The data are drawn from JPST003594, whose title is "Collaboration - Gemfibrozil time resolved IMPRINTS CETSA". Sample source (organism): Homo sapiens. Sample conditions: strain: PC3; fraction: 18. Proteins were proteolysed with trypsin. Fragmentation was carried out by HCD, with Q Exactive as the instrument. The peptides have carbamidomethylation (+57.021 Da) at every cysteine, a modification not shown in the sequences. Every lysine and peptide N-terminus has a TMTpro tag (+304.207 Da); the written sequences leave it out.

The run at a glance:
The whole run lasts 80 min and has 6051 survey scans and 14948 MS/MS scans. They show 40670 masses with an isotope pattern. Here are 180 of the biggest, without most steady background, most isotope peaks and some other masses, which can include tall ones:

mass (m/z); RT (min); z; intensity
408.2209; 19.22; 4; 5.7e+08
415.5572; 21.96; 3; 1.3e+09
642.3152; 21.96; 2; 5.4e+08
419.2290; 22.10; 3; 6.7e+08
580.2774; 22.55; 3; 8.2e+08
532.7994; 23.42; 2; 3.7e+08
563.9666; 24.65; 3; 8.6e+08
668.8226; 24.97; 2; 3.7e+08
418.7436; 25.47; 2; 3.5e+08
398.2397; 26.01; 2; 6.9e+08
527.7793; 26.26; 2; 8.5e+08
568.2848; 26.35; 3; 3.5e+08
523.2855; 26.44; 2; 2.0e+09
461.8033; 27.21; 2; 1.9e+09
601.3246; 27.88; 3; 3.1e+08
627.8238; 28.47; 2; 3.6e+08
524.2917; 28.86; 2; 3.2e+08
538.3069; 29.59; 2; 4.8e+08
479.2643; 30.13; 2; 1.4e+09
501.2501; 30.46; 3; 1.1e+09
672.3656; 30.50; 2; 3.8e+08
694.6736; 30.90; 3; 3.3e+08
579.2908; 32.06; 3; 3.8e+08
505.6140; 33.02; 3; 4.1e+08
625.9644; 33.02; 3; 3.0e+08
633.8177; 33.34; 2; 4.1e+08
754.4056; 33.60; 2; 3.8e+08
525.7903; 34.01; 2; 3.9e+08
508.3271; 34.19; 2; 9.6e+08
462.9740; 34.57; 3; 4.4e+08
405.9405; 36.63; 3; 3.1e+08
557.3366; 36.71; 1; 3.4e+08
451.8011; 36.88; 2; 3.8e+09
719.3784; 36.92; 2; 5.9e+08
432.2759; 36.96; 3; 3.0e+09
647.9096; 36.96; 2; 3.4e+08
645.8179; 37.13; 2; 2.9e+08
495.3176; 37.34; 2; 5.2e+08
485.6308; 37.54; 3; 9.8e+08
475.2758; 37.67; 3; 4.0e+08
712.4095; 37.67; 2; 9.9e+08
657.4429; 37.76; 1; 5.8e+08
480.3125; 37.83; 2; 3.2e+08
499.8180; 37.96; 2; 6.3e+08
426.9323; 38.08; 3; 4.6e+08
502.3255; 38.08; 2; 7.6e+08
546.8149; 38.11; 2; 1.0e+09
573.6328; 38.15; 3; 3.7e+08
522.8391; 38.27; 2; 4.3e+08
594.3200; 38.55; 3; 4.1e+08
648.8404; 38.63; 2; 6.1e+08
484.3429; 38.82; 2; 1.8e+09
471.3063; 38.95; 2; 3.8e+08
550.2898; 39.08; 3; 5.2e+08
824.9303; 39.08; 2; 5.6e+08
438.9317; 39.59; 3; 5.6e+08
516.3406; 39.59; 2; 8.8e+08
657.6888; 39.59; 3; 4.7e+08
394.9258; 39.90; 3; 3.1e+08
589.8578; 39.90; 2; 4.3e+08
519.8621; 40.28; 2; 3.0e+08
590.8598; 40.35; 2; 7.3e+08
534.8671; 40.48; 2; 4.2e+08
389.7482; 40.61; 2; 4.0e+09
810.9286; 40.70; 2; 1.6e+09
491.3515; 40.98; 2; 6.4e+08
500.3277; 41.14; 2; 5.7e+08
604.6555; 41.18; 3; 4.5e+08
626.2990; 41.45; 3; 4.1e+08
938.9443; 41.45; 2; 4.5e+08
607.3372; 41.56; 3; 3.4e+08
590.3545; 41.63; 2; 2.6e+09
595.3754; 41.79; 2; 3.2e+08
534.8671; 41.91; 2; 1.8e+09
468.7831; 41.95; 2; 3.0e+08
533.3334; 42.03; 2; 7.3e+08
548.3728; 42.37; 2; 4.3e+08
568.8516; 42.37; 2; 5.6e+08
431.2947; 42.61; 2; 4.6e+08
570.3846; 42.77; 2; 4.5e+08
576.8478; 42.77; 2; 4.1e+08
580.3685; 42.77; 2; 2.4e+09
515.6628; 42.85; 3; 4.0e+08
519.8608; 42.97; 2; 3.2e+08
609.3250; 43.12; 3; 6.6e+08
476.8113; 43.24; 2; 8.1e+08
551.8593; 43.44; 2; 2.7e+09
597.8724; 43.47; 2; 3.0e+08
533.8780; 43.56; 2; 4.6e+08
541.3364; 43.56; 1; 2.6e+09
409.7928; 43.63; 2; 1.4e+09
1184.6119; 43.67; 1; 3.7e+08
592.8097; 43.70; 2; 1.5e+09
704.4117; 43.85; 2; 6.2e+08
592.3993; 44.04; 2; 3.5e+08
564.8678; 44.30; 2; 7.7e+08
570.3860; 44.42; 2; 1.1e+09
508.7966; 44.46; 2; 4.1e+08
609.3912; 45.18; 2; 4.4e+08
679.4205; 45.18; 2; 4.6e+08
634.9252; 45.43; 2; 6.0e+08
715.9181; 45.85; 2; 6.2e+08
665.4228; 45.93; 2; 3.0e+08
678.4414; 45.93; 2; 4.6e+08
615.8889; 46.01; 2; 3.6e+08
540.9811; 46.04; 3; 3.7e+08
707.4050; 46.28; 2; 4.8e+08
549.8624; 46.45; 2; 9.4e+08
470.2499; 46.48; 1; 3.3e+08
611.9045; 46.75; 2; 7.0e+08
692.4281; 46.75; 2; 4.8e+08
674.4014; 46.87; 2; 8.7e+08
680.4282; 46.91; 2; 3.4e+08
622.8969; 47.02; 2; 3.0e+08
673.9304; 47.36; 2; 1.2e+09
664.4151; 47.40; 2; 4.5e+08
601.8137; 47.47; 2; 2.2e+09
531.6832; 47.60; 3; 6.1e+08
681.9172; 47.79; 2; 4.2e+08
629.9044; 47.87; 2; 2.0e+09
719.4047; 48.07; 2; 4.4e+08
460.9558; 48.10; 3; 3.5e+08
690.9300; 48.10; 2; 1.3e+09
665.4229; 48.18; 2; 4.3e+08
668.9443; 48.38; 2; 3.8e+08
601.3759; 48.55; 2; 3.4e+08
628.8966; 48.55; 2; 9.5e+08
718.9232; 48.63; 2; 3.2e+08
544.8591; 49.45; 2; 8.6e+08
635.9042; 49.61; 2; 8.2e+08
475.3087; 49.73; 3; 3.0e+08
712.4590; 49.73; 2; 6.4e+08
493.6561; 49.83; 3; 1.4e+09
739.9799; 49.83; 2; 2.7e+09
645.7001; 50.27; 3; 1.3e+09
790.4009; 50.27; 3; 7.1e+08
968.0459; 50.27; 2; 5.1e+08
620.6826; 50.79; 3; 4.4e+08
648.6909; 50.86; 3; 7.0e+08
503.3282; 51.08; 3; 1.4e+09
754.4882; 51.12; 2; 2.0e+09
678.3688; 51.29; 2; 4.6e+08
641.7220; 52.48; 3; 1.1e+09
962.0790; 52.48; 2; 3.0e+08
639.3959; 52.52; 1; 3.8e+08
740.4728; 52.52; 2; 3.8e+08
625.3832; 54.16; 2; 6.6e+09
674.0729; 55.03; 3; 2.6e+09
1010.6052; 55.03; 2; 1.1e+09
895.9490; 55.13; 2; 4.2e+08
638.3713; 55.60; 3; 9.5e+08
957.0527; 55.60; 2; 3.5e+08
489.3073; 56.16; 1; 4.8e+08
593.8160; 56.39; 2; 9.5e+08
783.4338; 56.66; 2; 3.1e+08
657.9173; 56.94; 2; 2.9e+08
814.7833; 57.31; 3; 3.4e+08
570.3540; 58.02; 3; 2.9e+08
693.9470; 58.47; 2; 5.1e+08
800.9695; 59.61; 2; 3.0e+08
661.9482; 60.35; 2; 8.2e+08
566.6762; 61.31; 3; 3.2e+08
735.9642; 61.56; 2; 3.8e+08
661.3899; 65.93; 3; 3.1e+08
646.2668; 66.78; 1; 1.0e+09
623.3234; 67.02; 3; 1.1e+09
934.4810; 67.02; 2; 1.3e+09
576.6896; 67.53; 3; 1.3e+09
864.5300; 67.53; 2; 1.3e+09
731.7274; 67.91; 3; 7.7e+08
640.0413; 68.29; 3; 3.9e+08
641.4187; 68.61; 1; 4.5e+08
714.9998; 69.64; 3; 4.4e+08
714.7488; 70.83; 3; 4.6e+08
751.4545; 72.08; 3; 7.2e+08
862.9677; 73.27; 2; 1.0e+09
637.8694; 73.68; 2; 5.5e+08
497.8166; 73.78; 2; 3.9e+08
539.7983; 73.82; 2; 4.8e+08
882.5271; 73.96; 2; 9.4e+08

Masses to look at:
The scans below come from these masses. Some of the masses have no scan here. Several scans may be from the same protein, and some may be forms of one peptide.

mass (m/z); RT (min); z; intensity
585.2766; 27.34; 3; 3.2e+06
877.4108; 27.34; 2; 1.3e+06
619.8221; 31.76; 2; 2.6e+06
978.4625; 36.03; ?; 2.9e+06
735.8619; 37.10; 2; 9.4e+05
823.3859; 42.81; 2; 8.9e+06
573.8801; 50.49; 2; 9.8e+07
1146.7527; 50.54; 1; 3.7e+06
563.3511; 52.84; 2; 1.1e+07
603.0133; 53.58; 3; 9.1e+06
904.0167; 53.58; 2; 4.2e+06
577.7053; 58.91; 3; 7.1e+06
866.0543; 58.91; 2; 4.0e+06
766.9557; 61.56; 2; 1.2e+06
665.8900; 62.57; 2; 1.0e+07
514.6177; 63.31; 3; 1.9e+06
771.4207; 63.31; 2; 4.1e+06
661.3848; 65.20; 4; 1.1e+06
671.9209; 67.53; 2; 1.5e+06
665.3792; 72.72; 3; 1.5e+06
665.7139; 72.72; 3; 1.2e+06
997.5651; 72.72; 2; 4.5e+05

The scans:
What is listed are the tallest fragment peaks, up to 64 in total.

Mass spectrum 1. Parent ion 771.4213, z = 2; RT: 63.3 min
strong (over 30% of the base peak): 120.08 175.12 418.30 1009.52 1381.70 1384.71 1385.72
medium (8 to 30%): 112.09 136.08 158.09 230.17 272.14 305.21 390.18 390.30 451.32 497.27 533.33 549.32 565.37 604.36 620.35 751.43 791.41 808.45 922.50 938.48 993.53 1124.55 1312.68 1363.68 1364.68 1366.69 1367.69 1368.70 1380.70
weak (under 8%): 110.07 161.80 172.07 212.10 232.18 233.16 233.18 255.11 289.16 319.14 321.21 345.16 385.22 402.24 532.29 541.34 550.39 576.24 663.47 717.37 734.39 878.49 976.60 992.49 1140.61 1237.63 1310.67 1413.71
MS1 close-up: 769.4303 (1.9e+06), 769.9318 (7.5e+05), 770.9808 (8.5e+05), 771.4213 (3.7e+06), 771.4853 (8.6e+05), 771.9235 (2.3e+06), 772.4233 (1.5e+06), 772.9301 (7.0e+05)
Interpreted peaks: y1 175.12, y2 289.16, y3 402.24, y4 549.32, y5 620.35, y6 734.39, y7 791.41, y8 938.48, y9 1009.52, y10 1124.55, b1 418.30, b2 533.33, b3 604.36, b4 751.43, b5 808.45, b6 922.50, b7 993.53, b8 1140.61, y1-NH3 158.09, y2-NH3 272.14, y3-NH3 385.22, y4-NH3 532.29, y6-NH3 717.37, y9-NH3 992.49, a1 390.30, GN internal 172.07, FGN internal 319.14, AFGN internal 390.18, immonium R-NH3 112.09, immonium F 120.08, cleaved tag 305.21
Proposed sequence: LN[Deamidated]AFGNAFLNR
Probability: 99%
Other candidates: n/a

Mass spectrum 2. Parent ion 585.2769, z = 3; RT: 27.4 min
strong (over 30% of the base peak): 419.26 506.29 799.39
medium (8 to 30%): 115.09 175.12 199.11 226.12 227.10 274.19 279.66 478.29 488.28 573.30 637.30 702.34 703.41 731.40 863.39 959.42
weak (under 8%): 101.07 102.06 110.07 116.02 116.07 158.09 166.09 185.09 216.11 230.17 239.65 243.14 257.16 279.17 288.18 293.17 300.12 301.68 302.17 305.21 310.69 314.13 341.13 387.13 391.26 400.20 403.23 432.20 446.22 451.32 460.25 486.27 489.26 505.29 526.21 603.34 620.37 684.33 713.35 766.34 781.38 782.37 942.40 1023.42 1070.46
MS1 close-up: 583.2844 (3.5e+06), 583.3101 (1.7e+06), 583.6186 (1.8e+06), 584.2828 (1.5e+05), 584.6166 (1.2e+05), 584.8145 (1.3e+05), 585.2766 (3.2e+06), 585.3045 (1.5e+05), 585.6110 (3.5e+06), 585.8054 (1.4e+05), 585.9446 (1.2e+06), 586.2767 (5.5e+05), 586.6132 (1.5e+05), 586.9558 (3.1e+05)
Interpreted peaks: y1 175.12, y2 274.19, y3 403.23, y5 637.30, y6 766.34, y7 863.39, y7++ 432.20, y8 1023.42, b1 419.26, b2 506.29, b3 603.34, b4 731.40, y1-NH3 158.09, y2-NH3 257.16, y4-CH4SO 486.27, y5-CH4SO 573.30, y6-CH4SO 702.34, y7-CH4SO 799.39, y7-CH4SO++ 400.20, y8-CH4SO 959.42, b2-H2O 488.28, b2-NH3 489.26, a1 391.26, a2 478.29, a4 703.41, SP internal 185.09, PE-CO internal 199.11, PQ internal 226.12, PE internal 227.10, PES internal 314.13, CPE internal 387.13, immonium Q 101.07, immonium E 102.06, cleaved tag 305.21
Proposed sequence: NSPQCPESM[Oxidation]EVR
Probability: 99%
Other candidates: n/a

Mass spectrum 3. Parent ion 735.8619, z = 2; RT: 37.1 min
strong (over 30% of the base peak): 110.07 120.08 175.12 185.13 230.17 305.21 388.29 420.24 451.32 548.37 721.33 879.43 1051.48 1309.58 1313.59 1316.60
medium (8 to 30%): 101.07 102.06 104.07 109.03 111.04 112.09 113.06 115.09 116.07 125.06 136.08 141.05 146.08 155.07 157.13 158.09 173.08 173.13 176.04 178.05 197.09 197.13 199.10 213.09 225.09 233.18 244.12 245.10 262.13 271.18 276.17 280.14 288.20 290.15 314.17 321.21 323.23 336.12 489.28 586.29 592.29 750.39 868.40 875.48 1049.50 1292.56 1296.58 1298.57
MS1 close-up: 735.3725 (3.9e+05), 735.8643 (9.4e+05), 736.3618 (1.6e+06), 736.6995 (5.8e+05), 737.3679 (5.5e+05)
Interpreted peaks: y1 175.12, y2 288.20, y4 489.28, y6 750.39, y7 879.43, y9 1051.48, b1 420.24, b3 592.29, b4 721.33, b5 868.40, y1-NH3 158.09, y2-NH3 271.18, y5-NH3 586.29, immonium E 102.06, immonium R-NH3 112.09, immonium F 120.08, cleaved tag 305.21
Proposed sequence: DGDEFNNSIR
Probability: 99%
Other candidates: n/a

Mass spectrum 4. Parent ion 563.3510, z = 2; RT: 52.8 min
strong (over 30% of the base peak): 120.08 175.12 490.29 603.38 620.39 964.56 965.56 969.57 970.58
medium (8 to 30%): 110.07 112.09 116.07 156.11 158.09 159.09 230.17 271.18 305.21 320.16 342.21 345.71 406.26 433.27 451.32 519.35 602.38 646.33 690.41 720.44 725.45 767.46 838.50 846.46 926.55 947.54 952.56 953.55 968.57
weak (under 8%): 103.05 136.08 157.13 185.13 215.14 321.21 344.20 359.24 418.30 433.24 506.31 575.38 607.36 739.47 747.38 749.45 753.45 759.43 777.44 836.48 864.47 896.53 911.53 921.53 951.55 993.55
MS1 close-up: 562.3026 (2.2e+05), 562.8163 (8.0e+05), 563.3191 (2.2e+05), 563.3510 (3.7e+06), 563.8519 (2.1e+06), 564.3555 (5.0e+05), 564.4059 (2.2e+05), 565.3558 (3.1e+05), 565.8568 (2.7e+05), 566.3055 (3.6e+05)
Interpreted peaks: y1 175.12, y3 359.24, y4 506.31, y5 607.36, y6 720.44, b1 406.26, b2 519.35, b3 620.39, b4 767.46, b5 838.50, y1-NH3 158.09, y2-NH3 271.18, y3-NH3 342.21, b3-H2O 602.38, b4-H2O 749.45, a4 739.47, TFA internal 320.16, LTFA internal 433.24, immonium R-NH3 112.09, immonium F 120.08, cleaved tag 305.21
Proposed sequence: TLTFALR
Probability: 99%
Other candidates: n/a

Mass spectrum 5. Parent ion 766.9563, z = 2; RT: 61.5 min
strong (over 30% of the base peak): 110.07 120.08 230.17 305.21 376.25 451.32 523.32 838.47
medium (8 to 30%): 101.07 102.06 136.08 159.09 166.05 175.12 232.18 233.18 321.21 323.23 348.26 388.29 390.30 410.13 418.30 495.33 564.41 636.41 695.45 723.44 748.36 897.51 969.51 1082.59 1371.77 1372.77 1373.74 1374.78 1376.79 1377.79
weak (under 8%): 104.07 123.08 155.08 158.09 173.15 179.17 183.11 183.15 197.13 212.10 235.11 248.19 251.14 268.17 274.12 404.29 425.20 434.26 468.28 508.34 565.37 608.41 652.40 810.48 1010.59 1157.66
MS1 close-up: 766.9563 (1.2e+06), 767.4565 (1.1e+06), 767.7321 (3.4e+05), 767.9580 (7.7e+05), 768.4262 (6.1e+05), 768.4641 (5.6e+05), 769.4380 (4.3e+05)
Interpreted peaks: y1 451.32, y2 564.41, y3 695.45, y4 810.48, y5 897.51, y6 1010.59, y7 1157.66, b1 376.25, b2 523.32, b3 636.41, b4 723.44, b5 838.47, b6 969.51, b7 1082.59, a1 348.26, a2 495.33, a3 608.41, immonium F 120.08, cleaved tag 305.21
Proposed sequence: AFLSDMIK
Probability: 99%
Other candidates: n/a

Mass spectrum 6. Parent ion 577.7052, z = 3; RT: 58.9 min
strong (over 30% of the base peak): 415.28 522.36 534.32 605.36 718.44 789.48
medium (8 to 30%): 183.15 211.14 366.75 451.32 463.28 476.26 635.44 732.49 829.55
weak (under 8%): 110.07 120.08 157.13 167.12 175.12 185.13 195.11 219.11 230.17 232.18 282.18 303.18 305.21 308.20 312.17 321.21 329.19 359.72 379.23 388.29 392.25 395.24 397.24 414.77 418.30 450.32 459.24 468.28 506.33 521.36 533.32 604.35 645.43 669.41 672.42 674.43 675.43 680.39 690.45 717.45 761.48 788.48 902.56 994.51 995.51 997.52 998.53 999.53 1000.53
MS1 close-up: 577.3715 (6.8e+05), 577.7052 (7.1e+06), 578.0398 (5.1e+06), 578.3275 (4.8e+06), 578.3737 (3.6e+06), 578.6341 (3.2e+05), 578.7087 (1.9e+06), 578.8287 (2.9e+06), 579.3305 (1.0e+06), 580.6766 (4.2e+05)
Interpreted peaks: y1 451.32, y2 522.36, y3 635.44, y4 732.49, y4++ 366.75, y5 829.55, y5++ 415.28, b1 392.25, b2 463.28, b3 534.32, b4 605.36, b5 718.44, b6 789.48, b7 902.56, a3 506.33, a5 690.45, a6 761.48, AI-CO internal 157.13, PP-CO internal 167.12, LP-CO internal 183.15, AI internal 185.13, PP internal 195.11, LP internal 211.14, ALP internal 282.18, LPP internal 308.20, ALPP internal 379.23, cleaved tag 305.21
Proposed sequence: SAAAIALPPIAK
Probability: 99%
Other candidates: n/a

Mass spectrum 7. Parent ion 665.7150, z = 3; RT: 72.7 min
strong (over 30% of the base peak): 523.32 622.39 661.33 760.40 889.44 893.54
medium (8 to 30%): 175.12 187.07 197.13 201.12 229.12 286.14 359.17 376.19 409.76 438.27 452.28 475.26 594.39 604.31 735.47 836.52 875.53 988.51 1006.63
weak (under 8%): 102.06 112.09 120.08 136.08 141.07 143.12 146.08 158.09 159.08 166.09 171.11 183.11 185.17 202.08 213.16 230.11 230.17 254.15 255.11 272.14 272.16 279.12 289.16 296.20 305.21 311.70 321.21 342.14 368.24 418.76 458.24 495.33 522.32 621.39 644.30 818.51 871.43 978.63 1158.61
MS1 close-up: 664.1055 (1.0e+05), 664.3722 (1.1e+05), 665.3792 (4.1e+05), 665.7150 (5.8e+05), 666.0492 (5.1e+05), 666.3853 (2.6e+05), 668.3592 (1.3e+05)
Interpreted peaks: y1 175.12, y2 289.16, y3 376.19, y4 475.26, y5 604.31, y6 661.33, y7 760.40, y8 889.44, y9 988.51, y11 1158.61, b1 452.28, b2 523.32, b3 622.39, b4 735.47, b5 836.52, b6 893.54, b7 1006.63, y1-NH3 158.09, y2-NH3 272.14, y3-NH3 359.17, y4-NH3 458.24, y6-NH3 644.30, y8-H2O 871.43, b5-H2O 818.51, b6-H2O 875.53, a2 495.33, a3 594.39, a7 978.63, TG-H2O internal 141.07, AV-CO internal 143.12, TG internal 159.08, AV internal 171.11, VL-CO internal 185.17, GE internal 187.07, VE-CO internal 201.12, SN internal 202.08, VL internal 213.16, VE internal 229.12, LTG-H2O internal 254.15, LTG internal 272.16, EVG internal 286.14, immonium E 102.06, immonium R-NH3 112.09, immonium F 120.08, cleaved tag 305.21
Proposed sequence: FAVLTGLVEVGEVSNR with an M+1 precursor
Probability: 99%
Other candidates: n/a

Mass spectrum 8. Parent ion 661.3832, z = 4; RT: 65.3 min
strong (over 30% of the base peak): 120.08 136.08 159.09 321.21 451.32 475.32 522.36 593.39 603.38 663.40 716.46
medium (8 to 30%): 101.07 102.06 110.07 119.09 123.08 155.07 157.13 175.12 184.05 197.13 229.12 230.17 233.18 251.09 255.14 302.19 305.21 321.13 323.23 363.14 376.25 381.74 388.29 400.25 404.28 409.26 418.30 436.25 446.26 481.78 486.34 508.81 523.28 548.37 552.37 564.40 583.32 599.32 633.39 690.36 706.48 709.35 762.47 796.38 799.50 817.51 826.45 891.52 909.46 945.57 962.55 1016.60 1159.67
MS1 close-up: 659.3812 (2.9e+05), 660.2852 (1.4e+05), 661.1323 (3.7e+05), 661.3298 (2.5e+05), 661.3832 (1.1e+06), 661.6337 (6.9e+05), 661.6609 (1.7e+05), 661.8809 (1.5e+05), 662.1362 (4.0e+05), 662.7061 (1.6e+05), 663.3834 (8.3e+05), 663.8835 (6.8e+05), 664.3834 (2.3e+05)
Interpreted peaks: y1 451.32, y2 522.36, y3 593.39, y4 706.48, b1 376.25, b2 475.32, b3 603.38, b4 716.46, b5 817.51, b6 945.57, b7 1016.60, b5-H2O 799.50, immonium Q 101.07, cleaved tag 305.21
Proposed sequence: AVQLTQAM[Oxidation]DTSTVGVLLAAK with an M+1 precursor
Probability: 99%
Other candidates: n/a

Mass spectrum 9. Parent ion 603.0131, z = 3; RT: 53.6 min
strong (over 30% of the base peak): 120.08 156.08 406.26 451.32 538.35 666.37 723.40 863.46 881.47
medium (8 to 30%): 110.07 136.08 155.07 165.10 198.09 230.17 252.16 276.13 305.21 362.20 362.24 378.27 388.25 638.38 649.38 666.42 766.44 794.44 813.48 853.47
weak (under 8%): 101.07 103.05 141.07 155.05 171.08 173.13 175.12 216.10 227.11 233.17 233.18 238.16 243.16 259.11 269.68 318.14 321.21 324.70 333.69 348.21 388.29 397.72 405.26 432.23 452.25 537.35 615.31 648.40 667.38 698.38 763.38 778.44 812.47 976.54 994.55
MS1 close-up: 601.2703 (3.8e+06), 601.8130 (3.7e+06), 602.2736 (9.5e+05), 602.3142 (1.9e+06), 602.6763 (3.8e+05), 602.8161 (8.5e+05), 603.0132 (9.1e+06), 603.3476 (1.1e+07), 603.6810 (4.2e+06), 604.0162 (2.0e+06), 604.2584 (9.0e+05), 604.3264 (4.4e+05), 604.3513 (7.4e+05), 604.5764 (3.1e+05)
Interpreted peaks: y1 451.32, y2 538.35, y2++ 269.68, y4 813.48, b1 406.26, b4 723.40, b5 794.44, b6 881.47, b7 994.55, y3-H2O 648.40, y3-NH3 649.38, y3-H2O++ 324.70, b6-H2O 863.46, b7-H2O 976.54, a1 378.27, a3 638.38, a5 766.44, a6 853.47, QS-H2O internal 198.09, QS internal 216.10, FQ internal 276.13, PYG internal 318.14, immonium Q 101.07, immonium F 120.08, immonium Y 136.08, cleaved tag 305.21
Proposed sequence: TPYGASIFQSK
Probability: 99%
Other candidates: n/a

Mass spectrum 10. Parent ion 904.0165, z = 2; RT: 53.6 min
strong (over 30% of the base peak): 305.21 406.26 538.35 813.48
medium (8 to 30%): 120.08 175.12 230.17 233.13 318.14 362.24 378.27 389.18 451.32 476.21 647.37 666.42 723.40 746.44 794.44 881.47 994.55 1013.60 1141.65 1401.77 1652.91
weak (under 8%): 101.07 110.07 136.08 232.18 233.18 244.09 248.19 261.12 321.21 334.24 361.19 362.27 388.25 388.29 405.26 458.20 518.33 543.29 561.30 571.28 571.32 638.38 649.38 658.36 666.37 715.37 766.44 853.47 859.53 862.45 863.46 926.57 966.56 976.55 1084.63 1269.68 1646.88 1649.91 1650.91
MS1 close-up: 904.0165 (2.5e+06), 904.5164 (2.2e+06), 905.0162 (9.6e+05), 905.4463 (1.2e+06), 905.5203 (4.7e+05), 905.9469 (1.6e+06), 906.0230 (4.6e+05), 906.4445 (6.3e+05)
The same neutral mass as scan 9, in a different charge state and at about the same time. The peaks in common include that scan's b1, b4, b5, b6, b7, y1, y2 and y4.
Interpreted peaks: y1 451.32, y2 538.35, y4 813.48, y5 926.57, y6 1013.60, y7 1084.63, y8 1141.65, y10 1401.77, b1 406.26, b4 723.40, b5 794.44, b6 881.47, b7 994.55, b9 1269.68, y3-NH3 649.38, b6-H2O 863.46, b7-H2O 976.55, a1 378.27, a3 638.38, a5 766.44, a6 853.47, a7 966.56, PY-CO internal 233.13, PY internal 261.12, PYG internal 318.14, PYGA internal 389.18, PYGAS internal 476.21, immonium Q 101.07, immonium F 120.08, immonium Y 136.08, cleaved tag 305.21
Proposed sequence: TPYGASIFQSK
Probability: 99%
Other candidates: n/a

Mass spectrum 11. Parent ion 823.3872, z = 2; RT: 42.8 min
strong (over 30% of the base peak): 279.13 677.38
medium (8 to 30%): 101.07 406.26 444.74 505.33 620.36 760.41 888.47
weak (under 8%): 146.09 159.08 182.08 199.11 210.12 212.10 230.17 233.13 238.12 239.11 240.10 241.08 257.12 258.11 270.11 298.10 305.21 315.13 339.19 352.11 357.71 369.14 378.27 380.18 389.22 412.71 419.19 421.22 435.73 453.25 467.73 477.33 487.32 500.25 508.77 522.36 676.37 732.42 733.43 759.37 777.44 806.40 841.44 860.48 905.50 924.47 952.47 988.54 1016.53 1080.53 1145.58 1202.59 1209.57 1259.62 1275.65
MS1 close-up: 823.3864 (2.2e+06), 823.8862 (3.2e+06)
Interpreted peaks: y1 182.08, y2 279.13, y3 380.18, b1 406.26, b2 505.33, b3 620.36, b4 677.38, b6 952.47, b7 1080.53, b8 1209.57, y4-H2O 419.19, b2-H2O 487.32, b5-CH4SO 760.41, b5-H2O 806.40, b6-CH4SO 888.47, b7-CH4SO 1016.53, b8-CH4SO 1145.58, b9-CH4SO 1202.59, a1 378.27, a2 477.33, a6 924.47, GT internal 159.08, TP internal 199.11, QE-H2O internal 240.10, QQ internal 257.12, QE internal 258.11, QEG internal 315.13, immonium Q 101.07, cleaved tag 305.21
Proposed sequence: TVDGM[Oxidation]QQEGTPY
Probability: 99%
Other candidates: n/a

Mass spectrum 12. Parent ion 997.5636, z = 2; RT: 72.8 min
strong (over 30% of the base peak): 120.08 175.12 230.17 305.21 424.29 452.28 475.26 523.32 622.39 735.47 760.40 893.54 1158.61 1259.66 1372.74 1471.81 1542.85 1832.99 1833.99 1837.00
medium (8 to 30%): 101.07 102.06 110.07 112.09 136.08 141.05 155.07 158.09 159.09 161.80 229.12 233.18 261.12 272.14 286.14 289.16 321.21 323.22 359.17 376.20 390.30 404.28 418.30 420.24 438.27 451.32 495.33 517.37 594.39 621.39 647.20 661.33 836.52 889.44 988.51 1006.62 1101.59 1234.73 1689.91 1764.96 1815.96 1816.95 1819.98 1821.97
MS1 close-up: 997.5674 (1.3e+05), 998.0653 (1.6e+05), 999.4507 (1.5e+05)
Interpreted peaks: y1 175.12, y2 289.16, y3 376.20, y4 475.26, y6 661.33, y7 760.40, y8 889.44, y9 988.51, y10 1101.59, y11 1158.61, y12 1259.66, y13 1372.74, y14 1471.81, y15 1542.85, b1 452.28, b2 523.32, b3 622.39, b4 735.47, b5 836.52, b6 893.54, b7 1006.62, b9 1234.73, y1-NH3 158.09, y2-NH3 272.14, y3-NH3 359.17, a1 424.29, a2 495.33, a3 594.39, VE internal 229.12, EVG internal 286.14, immonium E 102.06, immonium R-NH3 112.09, immonium F 120.08, cleaved tag 305.21
Proposed sequence: FAVLTGLVEVGEVSNR
Probability: 99%
Other candidates: n/a

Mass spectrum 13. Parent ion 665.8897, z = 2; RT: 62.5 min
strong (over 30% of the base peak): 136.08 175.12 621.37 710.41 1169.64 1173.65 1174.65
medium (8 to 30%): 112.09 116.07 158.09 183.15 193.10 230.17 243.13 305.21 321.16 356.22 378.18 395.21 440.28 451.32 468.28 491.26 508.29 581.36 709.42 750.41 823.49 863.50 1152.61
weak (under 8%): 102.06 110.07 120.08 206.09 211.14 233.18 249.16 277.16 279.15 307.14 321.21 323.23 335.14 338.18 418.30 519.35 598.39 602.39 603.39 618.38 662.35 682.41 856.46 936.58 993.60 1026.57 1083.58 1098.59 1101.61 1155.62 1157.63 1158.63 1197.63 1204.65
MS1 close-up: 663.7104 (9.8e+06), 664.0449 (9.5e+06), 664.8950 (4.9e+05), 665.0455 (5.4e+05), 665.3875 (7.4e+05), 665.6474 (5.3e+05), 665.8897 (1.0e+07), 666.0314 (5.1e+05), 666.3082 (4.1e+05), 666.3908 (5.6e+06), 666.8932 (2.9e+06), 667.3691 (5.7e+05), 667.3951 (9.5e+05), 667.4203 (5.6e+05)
Interpreted peaks: y1 175.12, y2 338.18, y3 395.21, y4 508.29, y5 621.37, y6 750.41, y7 863.50, b1 468.28, b2 581.36, b3 710.41, b4 823.49, b5 936.58, b6 993.60, y1-NH3 158.09, y2-NH3 321.16, y3-NH3 378.18, y4-NH3 491.26, a1 440.28, a3 682.41, LE internal 243.13, LEL internal 356.22, immonium E 102.06, immonium R-NH3 112.09, immonium Y 136.08, cleaved tag 305.21
Proposed sequence: YLELLGYR
Probability: 99%
Other candidates: n/a

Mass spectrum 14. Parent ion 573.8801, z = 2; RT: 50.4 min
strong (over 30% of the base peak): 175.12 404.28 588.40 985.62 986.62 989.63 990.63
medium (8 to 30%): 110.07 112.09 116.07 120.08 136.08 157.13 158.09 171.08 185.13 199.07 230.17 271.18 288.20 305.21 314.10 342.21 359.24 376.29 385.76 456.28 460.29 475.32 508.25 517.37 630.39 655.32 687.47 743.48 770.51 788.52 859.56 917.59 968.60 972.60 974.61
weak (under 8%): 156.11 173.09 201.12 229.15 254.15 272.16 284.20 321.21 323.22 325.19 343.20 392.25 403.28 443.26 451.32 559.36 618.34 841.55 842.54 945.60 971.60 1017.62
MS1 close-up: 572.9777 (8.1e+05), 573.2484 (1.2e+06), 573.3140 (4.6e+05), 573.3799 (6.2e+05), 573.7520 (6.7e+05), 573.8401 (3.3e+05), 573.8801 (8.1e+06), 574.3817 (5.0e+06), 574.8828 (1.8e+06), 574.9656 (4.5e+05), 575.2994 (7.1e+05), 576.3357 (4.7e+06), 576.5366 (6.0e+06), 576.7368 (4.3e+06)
Interpreted peaks: y1 175.12, y2 288.20, y3 359.24, y4 460.29, y5 559.36, y6 630.39, y7 743.48, b1 404.28, b2 517.37, b3 588.40, b4 687.47, b5 788.52, b6 859.56, y1-NH3 158.09, y2-NH3 271.18, y3-NH3 342.21, y4-NH3 443.26, b5-H2O 770.51, b6-H2O 841.55, a1 376.29, AVT-H2O internal 254.15, AVT internal 272.16, LAV internal 284.20, AVTA internal 343.20, immonium R-NH3 112.09, cleaved tag 305.21, b6-H2O isotope 842.54
Proposed sequence: VLAVTAIR
Probability: 99%
Other candidates: n/a

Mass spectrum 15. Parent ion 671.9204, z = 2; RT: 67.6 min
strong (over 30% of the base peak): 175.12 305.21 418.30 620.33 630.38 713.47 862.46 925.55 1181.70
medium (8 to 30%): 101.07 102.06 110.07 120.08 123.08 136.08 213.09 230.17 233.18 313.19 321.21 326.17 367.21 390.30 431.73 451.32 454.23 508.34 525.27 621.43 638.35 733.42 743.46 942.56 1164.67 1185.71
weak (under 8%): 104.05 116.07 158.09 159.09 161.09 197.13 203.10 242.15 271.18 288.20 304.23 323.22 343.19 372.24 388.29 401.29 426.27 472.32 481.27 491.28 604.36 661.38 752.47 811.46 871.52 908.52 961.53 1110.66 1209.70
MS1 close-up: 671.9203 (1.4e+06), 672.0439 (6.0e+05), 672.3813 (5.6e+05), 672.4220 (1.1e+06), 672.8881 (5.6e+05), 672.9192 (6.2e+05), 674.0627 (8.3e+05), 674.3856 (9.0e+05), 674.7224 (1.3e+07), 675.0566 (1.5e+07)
Interpreted peaks: y1 175.12, y2 288.20, y3 401.29, y4 472.32, y6 713.47, y8 925.55, b1 418.30, b3 630.38, b4 743.46, b5 871.52, b6 942.56, y1-NH3 158.09, y2-NH3 271.18, y7-NH3 811.46, y8-NH3 908.52, a1 390.30, LQA internal 313.19, PDL internal 326.17, LQAI internal 426.27, PDLQ internal 454.23, PDLQA internal 525.27, PDLQAI internal 638.35, immonium Q 101.07, cleaved tag 305.21
Proposed sequence: LPDLQAILR
Probability: 99%
Other candidates: n/a

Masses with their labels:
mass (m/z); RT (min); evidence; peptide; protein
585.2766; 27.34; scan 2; NSPQCPESM[Oxidation]EVR; LRBA
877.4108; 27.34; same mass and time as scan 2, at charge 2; NSPQCPESM[Oxidation]EVR; LRBA
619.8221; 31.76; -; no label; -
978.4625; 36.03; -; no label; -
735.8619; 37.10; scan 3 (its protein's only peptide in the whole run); DGDEFNNSIR; DOCK5 (rests on one peptide)
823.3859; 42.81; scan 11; TVDGM[Oxidation]QQEGTPY; GART
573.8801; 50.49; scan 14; VLAVTAIR; GART
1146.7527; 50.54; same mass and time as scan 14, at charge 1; VLAVTAIR; GART
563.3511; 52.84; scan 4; TLTFALR; DCPS
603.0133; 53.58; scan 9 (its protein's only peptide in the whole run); TPYGASIFQSK; TLE1 (or a close relative) (rests on one peptide)
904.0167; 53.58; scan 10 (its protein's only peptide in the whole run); TPYGASIFQSK; TLE1 (or a close relative) (rests on one peptide)
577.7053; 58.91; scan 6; SAAAIALPPIAK; LRBA (or a close relative)
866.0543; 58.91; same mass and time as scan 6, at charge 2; SAAAIALPPIAK; LRBA (or a close relative)
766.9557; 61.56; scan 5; AFLSDMIK; LRBA
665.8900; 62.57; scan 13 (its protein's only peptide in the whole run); YLELLGYR; SEC31A (rests on one peptide)
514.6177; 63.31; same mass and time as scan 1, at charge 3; LN[Deamidated]AFGNAFLNR; EHD1 (or a close relative)
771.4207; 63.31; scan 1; LN[Deamidated]AFGNAFLNR; EHD1 (or a close relative)
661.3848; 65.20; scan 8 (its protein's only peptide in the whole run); AVQLTQAM[Oxidation]DTSTVGVLLAAK with an M+1 precursor; SEC31A (rests on one peptide)
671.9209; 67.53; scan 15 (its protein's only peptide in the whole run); LPDLQAILR; NCKIPSD (rests on one peptide)
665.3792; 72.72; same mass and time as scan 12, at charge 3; FAVLTGLVEVGEVSNR; LRBA
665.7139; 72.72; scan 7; FAVLTGLVEVGEVSNR with an M+1 precursor; LRBA
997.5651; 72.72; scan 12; FAVLTGLVEVGEVSNR; LRBA

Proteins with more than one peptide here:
- Scans 2, 5, 6, 7 and 12: 4 peptides of Lipopolysaccharide-responsive and beige-like anchor protein (LRBA, P50851). These scans cover residues 48-63, 213-224, 828-839 and 841-848 of its 2863 residues. 1 of the peptides could also come from a close relative.
- Scans 8 and 13: 2 peptides of Protein transport protein Sec31A (SEC31A, O94979). These scans cover residues 489-496 and 730-749 of its 1220 residues.
- Scans 11 and 14: 2 peptides of Trifunctional purine biosynthetic protein adenosine-3 (GART, P22102). These scans cover residues 258-269 and 386-393 of its 1010 residues.